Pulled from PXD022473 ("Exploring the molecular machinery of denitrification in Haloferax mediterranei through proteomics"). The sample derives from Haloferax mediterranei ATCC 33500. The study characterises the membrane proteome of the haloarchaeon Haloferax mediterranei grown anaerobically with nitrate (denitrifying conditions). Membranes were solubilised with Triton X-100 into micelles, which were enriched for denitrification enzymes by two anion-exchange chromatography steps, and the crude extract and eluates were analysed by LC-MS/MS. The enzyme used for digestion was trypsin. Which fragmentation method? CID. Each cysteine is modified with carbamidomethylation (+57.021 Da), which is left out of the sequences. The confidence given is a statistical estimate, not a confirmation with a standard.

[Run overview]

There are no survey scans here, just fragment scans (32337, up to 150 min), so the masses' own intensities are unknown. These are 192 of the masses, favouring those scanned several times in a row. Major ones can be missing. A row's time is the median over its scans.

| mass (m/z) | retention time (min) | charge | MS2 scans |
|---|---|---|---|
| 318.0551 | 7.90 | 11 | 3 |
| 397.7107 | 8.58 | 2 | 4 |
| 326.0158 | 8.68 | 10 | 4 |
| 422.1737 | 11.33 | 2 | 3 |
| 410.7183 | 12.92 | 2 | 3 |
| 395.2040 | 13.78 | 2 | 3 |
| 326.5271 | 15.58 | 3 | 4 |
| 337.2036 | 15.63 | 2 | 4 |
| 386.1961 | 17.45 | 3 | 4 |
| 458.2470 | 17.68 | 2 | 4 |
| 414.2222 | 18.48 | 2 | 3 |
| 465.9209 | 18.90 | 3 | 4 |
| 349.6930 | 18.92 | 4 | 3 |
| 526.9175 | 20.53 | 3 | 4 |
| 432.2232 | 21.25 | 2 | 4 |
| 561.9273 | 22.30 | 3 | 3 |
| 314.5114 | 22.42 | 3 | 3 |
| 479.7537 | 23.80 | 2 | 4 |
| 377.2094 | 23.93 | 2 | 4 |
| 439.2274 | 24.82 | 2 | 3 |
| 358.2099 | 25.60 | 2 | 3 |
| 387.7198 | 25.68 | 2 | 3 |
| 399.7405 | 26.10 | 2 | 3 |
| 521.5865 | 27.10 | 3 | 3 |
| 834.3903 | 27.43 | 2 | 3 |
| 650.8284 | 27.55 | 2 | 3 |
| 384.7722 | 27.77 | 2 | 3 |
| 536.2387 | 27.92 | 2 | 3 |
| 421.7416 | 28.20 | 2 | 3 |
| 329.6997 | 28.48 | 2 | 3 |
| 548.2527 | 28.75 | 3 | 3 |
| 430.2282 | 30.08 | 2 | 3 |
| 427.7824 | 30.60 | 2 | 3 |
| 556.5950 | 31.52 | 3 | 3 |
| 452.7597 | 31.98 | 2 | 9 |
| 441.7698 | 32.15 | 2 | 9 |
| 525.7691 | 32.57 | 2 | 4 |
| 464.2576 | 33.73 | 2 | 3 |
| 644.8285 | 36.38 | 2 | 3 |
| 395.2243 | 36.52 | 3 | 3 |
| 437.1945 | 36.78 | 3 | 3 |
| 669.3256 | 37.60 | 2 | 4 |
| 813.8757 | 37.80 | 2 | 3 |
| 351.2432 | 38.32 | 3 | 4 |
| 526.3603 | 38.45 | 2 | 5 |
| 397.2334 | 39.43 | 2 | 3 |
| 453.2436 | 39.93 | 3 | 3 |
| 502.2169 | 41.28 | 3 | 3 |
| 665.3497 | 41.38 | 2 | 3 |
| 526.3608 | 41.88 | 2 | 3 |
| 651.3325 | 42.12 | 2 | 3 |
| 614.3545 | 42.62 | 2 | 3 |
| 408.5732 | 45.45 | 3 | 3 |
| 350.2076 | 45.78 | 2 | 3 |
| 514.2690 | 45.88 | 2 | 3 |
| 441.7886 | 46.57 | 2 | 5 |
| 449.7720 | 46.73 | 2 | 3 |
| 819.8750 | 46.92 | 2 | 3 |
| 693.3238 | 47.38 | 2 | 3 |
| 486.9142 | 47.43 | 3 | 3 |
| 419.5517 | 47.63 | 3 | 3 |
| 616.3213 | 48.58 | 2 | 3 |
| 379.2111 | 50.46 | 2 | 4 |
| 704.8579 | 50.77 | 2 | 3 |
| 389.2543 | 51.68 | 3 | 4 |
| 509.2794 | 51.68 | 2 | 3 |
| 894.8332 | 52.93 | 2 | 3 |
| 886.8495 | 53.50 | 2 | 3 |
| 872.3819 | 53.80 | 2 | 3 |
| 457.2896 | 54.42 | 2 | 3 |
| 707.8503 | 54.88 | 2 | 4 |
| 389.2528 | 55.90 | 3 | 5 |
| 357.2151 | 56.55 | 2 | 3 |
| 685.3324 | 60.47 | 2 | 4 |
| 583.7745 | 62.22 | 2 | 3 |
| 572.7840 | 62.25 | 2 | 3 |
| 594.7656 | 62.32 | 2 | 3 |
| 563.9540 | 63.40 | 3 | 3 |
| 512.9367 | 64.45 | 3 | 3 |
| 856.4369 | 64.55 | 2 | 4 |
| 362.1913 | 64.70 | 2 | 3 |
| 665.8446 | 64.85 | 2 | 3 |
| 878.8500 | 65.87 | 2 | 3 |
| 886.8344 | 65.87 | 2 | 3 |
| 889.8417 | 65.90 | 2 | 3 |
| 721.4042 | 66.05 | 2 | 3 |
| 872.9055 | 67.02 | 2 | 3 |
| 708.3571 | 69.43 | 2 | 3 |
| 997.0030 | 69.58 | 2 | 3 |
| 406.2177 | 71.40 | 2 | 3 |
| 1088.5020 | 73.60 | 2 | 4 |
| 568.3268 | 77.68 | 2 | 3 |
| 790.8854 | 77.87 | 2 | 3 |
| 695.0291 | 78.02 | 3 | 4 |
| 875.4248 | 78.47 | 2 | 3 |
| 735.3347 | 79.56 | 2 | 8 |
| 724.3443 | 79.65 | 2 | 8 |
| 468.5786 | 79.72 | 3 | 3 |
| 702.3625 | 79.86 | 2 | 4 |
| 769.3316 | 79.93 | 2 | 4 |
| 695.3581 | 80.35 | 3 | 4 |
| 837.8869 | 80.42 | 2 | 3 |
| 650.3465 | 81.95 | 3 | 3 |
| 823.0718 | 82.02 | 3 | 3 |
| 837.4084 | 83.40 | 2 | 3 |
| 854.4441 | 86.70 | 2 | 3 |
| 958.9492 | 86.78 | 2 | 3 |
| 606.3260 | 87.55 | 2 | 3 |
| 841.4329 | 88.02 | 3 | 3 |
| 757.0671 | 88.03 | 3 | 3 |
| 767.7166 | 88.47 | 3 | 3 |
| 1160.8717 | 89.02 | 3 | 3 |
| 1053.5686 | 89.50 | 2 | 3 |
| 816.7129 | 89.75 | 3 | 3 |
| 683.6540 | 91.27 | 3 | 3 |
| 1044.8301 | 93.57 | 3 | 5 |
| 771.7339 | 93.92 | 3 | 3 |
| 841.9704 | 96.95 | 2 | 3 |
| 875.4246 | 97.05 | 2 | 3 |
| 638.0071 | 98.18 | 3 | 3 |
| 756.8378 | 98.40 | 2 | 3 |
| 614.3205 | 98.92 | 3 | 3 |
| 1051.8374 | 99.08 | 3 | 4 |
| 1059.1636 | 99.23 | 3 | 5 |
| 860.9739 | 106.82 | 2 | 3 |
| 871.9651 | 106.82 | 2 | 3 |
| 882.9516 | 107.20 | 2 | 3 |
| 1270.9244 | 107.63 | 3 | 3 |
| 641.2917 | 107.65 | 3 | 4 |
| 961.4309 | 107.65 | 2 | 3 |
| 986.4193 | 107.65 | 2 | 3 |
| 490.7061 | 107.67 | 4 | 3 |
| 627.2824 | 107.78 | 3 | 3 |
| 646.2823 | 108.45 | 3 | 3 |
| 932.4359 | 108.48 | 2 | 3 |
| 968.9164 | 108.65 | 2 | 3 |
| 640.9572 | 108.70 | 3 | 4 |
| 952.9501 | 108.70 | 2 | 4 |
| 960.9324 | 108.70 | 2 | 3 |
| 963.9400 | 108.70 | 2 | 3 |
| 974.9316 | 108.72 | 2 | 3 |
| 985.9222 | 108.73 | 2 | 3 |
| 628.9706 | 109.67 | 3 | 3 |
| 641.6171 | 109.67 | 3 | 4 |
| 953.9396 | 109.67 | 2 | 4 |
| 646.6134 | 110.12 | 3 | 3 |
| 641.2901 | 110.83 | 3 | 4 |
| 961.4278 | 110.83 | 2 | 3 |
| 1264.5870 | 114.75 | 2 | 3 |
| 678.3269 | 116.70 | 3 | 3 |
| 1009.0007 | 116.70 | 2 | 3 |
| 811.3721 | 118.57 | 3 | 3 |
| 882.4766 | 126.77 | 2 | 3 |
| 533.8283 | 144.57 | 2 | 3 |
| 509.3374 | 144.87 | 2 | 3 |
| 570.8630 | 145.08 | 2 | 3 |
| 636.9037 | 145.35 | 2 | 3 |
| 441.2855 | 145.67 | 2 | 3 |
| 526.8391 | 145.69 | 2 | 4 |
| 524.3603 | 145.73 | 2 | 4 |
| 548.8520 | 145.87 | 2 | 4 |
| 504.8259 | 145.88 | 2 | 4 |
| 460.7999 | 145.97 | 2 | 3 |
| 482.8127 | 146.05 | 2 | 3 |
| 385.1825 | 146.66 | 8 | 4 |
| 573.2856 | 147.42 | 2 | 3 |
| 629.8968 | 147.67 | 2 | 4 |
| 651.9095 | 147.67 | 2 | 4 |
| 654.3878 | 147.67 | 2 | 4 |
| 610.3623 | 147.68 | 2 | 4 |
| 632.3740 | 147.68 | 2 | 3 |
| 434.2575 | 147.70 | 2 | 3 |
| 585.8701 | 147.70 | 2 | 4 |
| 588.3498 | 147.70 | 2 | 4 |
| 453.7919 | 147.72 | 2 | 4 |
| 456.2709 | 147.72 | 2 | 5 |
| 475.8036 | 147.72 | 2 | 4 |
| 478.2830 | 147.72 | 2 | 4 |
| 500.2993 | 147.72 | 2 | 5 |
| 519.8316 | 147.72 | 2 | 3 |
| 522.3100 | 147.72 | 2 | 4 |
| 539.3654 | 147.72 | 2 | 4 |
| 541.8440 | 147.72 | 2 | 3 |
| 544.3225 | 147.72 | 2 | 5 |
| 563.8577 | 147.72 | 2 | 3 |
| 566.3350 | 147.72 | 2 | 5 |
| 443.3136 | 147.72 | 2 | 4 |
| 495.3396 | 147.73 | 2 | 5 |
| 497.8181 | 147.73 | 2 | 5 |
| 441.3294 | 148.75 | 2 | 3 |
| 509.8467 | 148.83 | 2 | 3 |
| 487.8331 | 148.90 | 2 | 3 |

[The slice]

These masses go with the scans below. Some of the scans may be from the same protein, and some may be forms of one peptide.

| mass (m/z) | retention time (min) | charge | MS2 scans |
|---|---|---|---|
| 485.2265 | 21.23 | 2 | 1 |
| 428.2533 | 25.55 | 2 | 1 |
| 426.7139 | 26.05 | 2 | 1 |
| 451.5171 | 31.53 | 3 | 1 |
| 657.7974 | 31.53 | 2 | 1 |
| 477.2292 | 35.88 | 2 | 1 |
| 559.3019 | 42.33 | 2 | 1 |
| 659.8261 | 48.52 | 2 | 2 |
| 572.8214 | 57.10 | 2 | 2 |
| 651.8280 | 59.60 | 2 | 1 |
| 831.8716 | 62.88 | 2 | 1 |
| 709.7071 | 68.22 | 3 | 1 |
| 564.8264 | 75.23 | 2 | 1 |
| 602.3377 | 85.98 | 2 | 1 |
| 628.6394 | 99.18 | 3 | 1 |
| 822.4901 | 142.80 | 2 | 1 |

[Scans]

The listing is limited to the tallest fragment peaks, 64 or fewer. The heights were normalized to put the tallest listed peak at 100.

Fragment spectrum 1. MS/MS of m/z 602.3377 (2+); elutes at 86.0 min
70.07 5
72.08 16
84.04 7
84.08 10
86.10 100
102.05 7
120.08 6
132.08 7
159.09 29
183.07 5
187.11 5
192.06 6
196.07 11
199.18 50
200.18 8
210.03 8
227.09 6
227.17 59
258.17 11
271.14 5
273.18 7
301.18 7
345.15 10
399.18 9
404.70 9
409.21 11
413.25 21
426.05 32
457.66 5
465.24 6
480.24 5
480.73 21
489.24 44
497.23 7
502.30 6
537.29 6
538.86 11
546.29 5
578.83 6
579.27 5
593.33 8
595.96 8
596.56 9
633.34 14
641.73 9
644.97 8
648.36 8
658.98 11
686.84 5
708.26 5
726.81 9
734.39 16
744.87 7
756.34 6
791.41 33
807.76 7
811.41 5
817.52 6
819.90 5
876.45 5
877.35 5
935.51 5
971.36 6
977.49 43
Labelled peaks:
502.30 → y4
633.34 → y5
734.39 → y6
791.41 → y7
977.49 → y8
489.24 → y8++
227.17 → b2
413.25 → b3
480.24 → y8-H2O++
480.73 → y8-NH3++
199.18 → a2
593.33 → precursor-H2O++
345.15 → int. WGT
72.08 → imm(V)
86.10 → imm(L/I)
159.09 → imm(W)
Likeliest peptide: ILWGTMDVLR
Probability correct: 90%
Other candidates: nothing close

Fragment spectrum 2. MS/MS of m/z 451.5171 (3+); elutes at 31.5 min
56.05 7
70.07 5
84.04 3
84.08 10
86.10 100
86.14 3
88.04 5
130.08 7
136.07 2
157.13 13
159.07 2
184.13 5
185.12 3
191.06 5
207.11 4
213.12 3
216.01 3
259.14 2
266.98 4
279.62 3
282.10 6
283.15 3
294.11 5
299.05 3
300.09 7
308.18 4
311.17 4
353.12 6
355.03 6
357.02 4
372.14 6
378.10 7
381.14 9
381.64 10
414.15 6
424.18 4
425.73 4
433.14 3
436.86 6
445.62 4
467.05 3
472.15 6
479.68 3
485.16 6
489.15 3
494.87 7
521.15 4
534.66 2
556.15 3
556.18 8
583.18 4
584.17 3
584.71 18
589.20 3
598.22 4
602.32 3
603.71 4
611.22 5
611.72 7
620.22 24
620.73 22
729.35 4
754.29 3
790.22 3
Labelled peaks: none
Likeliest peptide: not identified

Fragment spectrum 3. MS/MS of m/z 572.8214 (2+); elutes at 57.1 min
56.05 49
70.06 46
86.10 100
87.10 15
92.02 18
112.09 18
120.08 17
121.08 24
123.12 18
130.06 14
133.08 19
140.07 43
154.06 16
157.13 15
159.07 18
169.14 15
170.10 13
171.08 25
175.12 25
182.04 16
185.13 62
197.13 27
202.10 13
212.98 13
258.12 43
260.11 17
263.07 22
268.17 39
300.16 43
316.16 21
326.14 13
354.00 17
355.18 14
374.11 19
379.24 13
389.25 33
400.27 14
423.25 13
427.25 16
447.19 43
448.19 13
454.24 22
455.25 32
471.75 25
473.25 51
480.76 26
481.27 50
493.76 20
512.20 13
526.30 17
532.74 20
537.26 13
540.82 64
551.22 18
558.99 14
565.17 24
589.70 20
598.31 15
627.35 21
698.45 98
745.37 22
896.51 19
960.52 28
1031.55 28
Labelled peaks:
175.12 → y1
389.25 → y3
698.45 → y6
423.25 → y7++
960.52 → y8
480.76 → y8++
1031.55 → y9
185.13 → b2
300.16 → b3
447.19 → b4
471.75 → y8-H2O++
157.13 → a2
70.06 → imm(P)
86.10 → imm(L/I)
112.09 → imm(R-NH3)
87.10 → imm(L/I) isotope
Likeliest peptide: LADM(ox)PVLTIR
Probability correct: 99%
Other candidates: nothing close

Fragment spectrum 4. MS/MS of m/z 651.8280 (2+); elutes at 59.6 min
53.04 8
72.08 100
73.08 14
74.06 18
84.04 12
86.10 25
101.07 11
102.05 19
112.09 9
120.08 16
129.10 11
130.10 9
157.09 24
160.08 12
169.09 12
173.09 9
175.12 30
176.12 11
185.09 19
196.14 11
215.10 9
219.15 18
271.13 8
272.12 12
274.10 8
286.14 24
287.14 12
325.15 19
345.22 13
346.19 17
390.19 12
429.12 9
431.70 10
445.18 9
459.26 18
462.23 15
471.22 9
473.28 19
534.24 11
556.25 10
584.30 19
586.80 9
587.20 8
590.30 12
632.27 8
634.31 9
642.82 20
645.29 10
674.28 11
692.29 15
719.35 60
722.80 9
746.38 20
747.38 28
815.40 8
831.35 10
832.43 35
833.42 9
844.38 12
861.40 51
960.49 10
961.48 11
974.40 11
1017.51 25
Labelled peaks:
175.12 → y1
346.19 → y3
459.26 → y4
590.30 → y5
719.35 → y6
832.43 → y7
960.49 → y8
1017.51 → y9
185.09 → b2
286.14 → b3
471.22 → b5
584.30 → b6
844.38 → b8
815.40 → y7-NH3
586.80 → y11-NH3++
325.15 → b4-H2O
642.82 → precursor-H2O++
74.06 → imm(T)
84.04 → imm(E-H2O)
86.10 → imm(L/I)
101.07 → imm(Q)
102.05 → imm(E)
112.09 → imm(R-NH3)
Likeliest peptide: (ac)-AATGQIEMLGNR
Probability correct: 99%
Other candidates: nothing close
Probable co-eluting peptide: VFNTDDLEGVDGDTQAVR, charge 3, m/z 650.97; its peaks: y3 345.22, b4 462.23, y4 473.28, b6 692.29, y8 861.40

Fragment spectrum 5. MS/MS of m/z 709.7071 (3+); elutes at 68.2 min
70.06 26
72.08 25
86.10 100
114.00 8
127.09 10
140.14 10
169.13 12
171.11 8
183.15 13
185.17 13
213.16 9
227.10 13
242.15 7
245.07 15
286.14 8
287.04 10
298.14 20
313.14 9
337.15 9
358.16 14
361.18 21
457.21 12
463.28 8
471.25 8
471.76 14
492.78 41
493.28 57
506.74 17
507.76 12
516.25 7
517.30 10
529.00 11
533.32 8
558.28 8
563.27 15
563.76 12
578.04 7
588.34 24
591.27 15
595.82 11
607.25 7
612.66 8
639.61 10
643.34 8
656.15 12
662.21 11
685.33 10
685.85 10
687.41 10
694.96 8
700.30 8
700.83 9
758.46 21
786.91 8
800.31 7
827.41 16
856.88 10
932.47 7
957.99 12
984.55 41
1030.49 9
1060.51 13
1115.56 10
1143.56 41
Labelled peaks:
588.34 → y5
687.41 → y6
758.46 → y7
984.55 → y9
492.78 → y9++
957.99 → y17++
213.16 → b2
1030.49 → b9
1143.56 → b10
685.33 → b12++
506.74 → b9-H2O++
563.27 → b10-H2O++
185.17 → a2
1115.56 → a10
227.10 → int. PE
242.15 → int. AVA
298.14 → int. PEA
70.06 → imm(P)
72.08 → imm(V)
86.10 → imm(L/I)
Likeliest peptide: VLDSDREQSLPEAVAQTIR
Probability correct: 90%
Other candidates: nothing close

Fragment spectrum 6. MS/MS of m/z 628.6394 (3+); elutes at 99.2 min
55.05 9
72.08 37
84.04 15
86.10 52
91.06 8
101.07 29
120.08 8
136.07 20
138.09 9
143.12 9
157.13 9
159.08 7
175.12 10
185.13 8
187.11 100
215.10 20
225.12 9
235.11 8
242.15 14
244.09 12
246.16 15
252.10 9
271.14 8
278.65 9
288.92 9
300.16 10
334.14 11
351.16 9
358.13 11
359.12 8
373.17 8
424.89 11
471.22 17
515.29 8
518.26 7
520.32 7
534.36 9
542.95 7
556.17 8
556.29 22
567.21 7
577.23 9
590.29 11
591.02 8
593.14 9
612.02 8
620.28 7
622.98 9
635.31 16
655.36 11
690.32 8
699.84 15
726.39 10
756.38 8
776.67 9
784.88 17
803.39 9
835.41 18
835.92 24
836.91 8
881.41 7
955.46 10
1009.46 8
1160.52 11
Labelled peaks:
175.12 → y1
590.29 → y4
881.41 → y6
1009.46 → y7
635.31 → y9++
699.84 → y10++
756.38 → y11++
784.88 → y12++
835.41 → y13++
215.10 → b2
373.17 → b4
351.16 → y5-NH3++
187.11 → a2
159.08 → int. TG
242.15 → int. LQ
300.16 → int. GLE
518.26 → int. EFLQ
72.08 → imm(V)
84.04 → imm(E-H2O)
86.10 → imm(L/I)
101.07 → imm(Q)
120.08 → imm(F)
136.07 → imm(Y)
Likeliest peptide: DVTGLEFLQYQFMHR
Probability correct: 99%
Other candidates: nothing close

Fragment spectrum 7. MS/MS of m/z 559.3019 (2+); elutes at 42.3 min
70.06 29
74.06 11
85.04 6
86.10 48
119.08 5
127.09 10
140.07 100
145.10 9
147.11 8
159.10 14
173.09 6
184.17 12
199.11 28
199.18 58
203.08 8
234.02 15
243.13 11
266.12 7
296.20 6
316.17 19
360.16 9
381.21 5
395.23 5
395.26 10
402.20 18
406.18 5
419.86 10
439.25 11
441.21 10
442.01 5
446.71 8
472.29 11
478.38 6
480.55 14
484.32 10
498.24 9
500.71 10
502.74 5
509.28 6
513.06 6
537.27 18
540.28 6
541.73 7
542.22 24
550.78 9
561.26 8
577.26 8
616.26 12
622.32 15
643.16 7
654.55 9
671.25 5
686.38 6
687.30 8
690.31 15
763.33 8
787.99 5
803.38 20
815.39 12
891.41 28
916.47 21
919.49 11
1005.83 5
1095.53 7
Labelled peaks:
147.11 → y1
622.32 → y6
919.49 → y9
199.11 → b2
815.39 → b8
74.06 → a1
550.78 → precursor-NH3++
70.06 → imm(P)
Likeliest peptide: TPPTVTSMVGK
Probability correct: 90%
Other candidates: nothing close

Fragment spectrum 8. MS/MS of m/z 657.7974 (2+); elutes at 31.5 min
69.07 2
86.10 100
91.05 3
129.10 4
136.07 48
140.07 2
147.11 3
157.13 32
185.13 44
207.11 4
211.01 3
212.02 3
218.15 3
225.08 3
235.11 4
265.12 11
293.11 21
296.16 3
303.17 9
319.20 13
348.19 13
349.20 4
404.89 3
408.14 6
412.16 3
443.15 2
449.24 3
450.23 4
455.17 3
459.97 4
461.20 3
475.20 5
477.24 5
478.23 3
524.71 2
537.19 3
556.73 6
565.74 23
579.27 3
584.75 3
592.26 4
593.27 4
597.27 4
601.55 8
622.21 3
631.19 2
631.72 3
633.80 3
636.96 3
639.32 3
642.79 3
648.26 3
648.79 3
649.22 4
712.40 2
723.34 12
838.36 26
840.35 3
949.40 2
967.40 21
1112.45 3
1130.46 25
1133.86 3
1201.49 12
Labelled peaks:
147.11 → y1
218.15 → y2
319.20 → y3
450.23 → y4
579.27 → y5
723.34 → y7
838.36 → y8
967.40 → y9
1130.46 → y10
565.74 → y10++
1201.49 → y11
185.13 → b2
348.19 → b3
477.24 → b4
592.26 → b5
949.40 → y9-H2O
475.20 → y9-H2O++
1112.45 → y10-H2O
556.73 → y10-H2O++
157.13 → a2
449.24 → a4
648.79 → precursor-H2O++
207.11 → int. AY-CO
235.11 → int. AY
265.12 → int. YE-CO
293.11 → int. YE
408.14 → int. YED
86.10 → imm(L/I)
136.07 → imm(Y)
Likeliest peptide: IAYEDGSEMTAK
Probability correct: 99%
Other candidates: nothing close

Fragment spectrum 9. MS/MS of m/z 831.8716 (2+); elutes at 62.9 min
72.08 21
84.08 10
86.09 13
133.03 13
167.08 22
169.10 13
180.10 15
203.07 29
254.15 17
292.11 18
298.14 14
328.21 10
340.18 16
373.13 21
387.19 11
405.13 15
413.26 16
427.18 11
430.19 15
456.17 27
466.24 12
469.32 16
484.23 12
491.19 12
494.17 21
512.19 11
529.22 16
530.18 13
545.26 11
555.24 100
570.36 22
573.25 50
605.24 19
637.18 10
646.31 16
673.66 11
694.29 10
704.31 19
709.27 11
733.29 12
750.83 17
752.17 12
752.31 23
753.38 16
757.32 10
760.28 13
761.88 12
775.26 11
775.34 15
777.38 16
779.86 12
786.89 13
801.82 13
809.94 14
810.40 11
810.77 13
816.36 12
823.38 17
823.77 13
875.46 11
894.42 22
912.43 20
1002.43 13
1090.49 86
Labelled peaks:
494.17 → y5
694.29 → y7
1090.49 → y11
373.13 → b4
573.25 → b6
912.43 → b9
733.29 → y8-H2O
456.17 → b5-H2O
555.24 → b6-H2O
894.42 → b9-H2O
545.26 → a6
387.19 → int. ELGS
72.08 → imm(V)
86.09 → imm(L/I)
Likeliest peptide: AGEDTVPELGSIDSSDA
Probability correct: 90%
Other candidates: nothing close

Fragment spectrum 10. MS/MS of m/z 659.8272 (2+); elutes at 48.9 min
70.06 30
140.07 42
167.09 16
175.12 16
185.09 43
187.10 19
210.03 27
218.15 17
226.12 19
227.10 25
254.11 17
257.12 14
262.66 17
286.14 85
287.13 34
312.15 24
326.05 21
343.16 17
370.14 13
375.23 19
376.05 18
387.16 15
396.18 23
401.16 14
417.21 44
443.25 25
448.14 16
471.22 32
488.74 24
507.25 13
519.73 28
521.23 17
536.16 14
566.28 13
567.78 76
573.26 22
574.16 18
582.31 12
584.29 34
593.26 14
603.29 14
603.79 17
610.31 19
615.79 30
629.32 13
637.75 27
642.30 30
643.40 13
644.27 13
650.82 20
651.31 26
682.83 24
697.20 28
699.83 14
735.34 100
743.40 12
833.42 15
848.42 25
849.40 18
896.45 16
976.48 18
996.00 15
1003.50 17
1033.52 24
Compared with scan 4, this peptide measures about 16.00 Da heavier. Recurring here: scan 4's b2, b3, b5, b6 and y1. Moved by the same mass: that scan's y6 to 735.34, y7 to 848.42, y8 to 976.48, y9 to 1033.52.
Labelled peaks:
175.12 → y1
735.34 → y6
848.42 → y7
976.48 → y8
488.74 → y8++
1033.52 → y9
567.78 → y10++
603.29 → y11++
185.09 → b2
286.14 → b3
343.16 → b4
471.22 → b5
584.29 → b6
566.28 → b6-H2O
650.82 → precursor-H2O++
651.31 → precursor-NH3++
287.13 → int. TGQ
603.79 → y11++ isotope
Likeliest peptide: (ac)-AATGQIEM(ox)LGNR
Probability correct: 99%
Other candidates: nothing close

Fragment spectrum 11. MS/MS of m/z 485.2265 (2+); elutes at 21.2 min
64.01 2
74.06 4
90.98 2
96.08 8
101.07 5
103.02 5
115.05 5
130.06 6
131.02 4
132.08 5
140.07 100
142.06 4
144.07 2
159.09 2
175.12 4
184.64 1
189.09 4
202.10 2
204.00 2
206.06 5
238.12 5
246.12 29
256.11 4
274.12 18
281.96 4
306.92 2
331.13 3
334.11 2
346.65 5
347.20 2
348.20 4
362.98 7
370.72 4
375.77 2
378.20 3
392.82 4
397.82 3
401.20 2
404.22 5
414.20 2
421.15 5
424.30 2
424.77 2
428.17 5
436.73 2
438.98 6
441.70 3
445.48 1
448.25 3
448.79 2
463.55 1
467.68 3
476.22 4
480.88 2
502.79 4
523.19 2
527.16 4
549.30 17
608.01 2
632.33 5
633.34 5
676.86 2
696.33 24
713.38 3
Labelled peaks:
175.12 → y1
347.20 → y3
448.25 → y4
549.30 → y5
696.33 → y6
441.70 → y7++
274.12 → b2
421.15 → b3
632.33 → y6-CH4SO
256.11 → b2-H2O
246.12 → a2
476.22 → precursor-H2O++
74.06 → imm(T)
159.09 → imm(W)
Likeliest peptide: SWM(ox)TTATR
Probability correct: 99%
Other candidates: nothing close

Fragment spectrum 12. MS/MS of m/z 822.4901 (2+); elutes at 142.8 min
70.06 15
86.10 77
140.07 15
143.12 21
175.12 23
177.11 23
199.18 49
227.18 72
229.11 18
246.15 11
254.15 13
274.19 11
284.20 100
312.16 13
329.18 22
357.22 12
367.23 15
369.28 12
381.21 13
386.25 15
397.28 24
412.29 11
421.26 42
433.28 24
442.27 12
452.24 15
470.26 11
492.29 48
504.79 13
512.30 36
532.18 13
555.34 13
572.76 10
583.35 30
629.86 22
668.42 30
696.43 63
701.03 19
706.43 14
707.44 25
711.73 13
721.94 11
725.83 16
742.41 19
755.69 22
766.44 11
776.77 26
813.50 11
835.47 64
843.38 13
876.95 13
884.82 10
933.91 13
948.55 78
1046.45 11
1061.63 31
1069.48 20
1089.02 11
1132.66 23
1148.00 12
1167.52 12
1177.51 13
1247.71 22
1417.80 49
Labelled peaks:
175.12 → y1
274.19 → y2
421.26 → y3
492.29 → y4
706.43 → y6
835.47 → y7
948.55 → y8
1061.63 → y9
1132.66 → y10
1247.71 → y11
1417.80 → y13
227.18 → b2
284.20 → b3
397.28 → b4
512.30 → b5
583.35 → b6
696.43 → b7
199.18 → a2
86.10 → imm(L/I)
Likeliest peptide: ILGLDAIIETLAFVR
Probability correct: 99%
Other candidates: nothing close

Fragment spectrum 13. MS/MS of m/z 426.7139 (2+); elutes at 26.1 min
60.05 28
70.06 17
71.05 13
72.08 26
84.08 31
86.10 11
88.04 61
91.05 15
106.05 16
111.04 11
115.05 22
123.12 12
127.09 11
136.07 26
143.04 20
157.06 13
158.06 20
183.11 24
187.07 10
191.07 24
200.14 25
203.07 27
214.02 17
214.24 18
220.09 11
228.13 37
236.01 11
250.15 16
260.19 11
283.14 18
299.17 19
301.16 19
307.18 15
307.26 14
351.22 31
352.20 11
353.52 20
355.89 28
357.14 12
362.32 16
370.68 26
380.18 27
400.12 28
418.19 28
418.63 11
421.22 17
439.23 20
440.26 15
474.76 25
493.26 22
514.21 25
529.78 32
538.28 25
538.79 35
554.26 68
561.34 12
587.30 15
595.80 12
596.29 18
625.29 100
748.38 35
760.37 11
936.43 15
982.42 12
Labelled peaks:
439.23 → y3
554.26 → y4
625.29 → y5
228.13 → b2
299.17 → b3
421.22 → y3-H2O
200.14 → a2
86.10 → imm(L/I)
88.04 → imm(D)
136.07 → imm(Y)
Likeliest peptide: NLADYTR
Probability correct: 90%
Other candidates: nothing close

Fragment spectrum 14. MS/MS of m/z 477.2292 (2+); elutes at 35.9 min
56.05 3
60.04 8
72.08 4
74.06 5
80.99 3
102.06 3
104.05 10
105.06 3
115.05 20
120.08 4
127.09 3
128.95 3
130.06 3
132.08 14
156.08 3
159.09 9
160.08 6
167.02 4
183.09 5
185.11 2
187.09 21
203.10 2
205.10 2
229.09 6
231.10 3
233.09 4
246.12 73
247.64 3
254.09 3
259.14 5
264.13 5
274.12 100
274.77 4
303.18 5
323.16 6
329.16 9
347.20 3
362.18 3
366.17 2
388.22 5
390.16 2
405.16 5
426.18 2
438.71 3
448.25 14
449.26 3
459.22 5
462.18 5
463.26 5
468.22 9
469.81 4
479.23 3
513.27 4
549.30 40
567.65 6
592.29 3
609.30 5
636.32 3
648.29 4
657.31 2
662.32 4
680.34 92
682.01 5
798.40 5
Against scan 11, the neutral mass is about 15.99 Da lighter. Recurring here: scan 11's b2, y3, y4 and y5. Moved by the same mass: scan 11's b3 to 405.16, y6 to 680.34.
Labelled peaks:
347.20 → y3
448.25 → y4
549.30 → y5
680.34 → y6
274.12 → b2
405.16 → b3
259.14 → y2-NH3
662.32 → y6-H2O
246.12 → a2
468.22 → precursor-H2O++
203.10 → int. TT
60.04 → imm(S)
104.05 → imm(M)
159.09 → imm(W)
Likeliest peptide: SWMTTATR
Probability correct: 95%
Other candidates: nothing close

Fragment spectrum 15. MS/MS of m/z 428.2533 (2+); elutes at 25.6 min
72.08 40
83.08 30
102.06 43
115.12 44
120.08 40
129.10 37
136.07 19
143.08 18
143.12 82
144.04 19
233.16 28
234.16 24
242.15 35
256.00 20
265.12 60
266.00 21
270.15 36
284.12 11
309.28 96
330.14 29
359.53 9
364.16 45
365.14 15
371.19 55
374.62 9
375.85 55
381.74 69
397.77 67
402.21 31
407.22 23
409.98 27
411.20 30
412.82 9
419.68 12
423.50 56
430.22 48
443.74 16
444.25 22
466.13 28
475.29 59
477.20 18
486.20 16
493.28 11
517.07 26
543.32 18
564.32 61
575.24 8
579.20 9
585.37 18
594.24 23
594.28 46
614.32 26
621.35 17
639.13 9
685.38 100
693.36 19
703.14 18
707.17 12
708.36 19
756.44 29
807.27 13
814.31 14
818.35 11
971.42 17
Labelled peaks:
430.22 → y4
543.32 → y5
685.38 → y7
756.44 → y8
242.15 → b3
129.10 → y1-H2O
143.12 → a2
72.08 → imm(V)
102.06 → imm(E)
Likeliest peptide: VAAALGEPK
Probability correct: 90%
Other candidates: nothing close

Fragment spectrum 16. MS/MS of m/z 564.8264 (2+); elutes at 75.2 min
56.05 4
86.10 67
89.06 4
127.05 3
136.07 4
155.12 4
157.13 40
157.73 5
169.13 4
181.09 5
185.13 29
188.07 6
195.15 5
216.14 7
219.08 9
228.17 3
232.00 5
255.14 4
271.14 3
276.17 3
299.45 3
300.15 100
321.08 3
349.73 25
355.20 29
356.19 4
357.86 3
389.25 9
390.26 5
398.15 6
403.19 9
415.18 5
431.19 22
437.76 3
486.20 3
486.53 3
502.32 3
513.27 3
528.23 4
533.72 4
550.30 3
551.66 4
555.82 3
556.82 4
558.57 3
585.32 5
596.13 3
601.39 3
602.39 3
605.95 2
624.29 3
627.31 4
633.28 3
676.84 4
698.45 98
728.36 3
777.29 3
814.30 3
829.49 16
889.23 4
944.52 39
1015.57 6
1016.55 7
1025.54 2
Relative to scan 3, the neutral mass is about 15.99 Da lighter. The peaks in common include that scan's b2, b3, y3 and y6. Moved by the same mass: that scan's y8 to 944.52.
Labelled peaks:
389.25 → y3
601.39 → y5
698.45 → y6
349.73 → y6++
829.49 → y7
944.52 → y8
185.13 → b2
300.15 → b3
431.19 → b4
627.31 → b6
157.13 → a2
403.19 → a4
555.82 → precursor-H2O++
86.10 → imm(L/I)
Likeliest peptide: LADMPVLTIR
Probability correct: 99%
Other candidates: nothing close

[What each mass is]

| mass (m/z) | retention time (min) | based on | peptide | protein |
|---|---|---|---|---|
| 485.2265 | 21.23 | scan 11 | SWM(ox)TTATR | Uncharacterized protein (I3R6W6) |
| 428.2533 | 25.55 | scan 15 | VAAALGEPK | troR |
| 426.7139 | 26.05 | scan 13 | NLADYTR | htr14 |
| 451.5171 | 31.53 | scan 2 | not assigned | - |
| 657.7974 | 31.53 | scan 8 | IAYEDGSEMTAK | Uncharacterized protein (I3R6W6) |
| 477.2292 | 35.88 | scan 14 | SWMTTATR | Uncharacterized protein (I3R6W6) |
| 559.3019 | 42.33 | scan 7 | TPPTVTSMVGK | troR |
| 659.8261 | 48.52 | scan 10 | (ac)-AATGQIEM(ox)LGNR | DoxX family membrane protein (I3RB54) |
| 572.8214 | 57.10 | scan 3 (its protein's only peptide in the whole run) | LADM(ox)PVLTIR | uspA (rests on one peptide) |
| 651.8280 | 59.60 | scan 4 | (ac)-AATGQIEMLGNR | DoxX family membrane protein (I3RB54) |
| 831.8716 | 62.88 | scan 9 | AGEDTVPELGSIDSSDA | ABC transporter permease (A0A059TWT8) |
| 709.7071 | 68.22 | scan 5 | VLDSDREQSLPEAVAQTIR | troR |
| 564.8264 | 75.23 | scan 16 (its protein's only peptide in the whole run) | LADMPVLTIR | uspA (rests on one peptide) |
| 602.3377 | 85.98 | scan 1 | ILWGTMDVLR | htr14 |
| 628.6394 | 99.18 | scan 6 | DVTGLEFLQYQFMHR | ABC transporter permease (A0A059TWT8) |
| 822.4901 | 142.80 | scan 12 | ILGLDAIIETLAFVR | DoxX family membrane protein (I3RB54) |

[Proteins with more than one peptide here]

- Scans 1 and 13: 2 peptides of Chemotaxis protein (htr14, I3R1L2). These scans cover residues 10-19 and 164-170 of its 544 residues.
- Scans 4, 10 and 12: 2 peptides of DoxX family membrane protein (HFX_6343, I3RB54). These scans cover residues 2-13 and 152-166 of its 176 residues.
- Scans 5, 7 and 15: 3 peptides of DtxR family transcriptional regulator (troR, I3R2Q1). These scans cover residues 36-46, 115-123 and 198-216 of its 232 residues.
- Scans 6 and 9: 2 peptides of ABC transporter permease (BM92_12795, A0A059TWT8). These scans cover residues 38-52 and 316-332 of its 332 residues.
- Scans 8, 11 and 14: 2 peptides of Uncharacterized protein (HFX_2289, I3R6W6). These scans cover residues 27-46 of its 68 residues.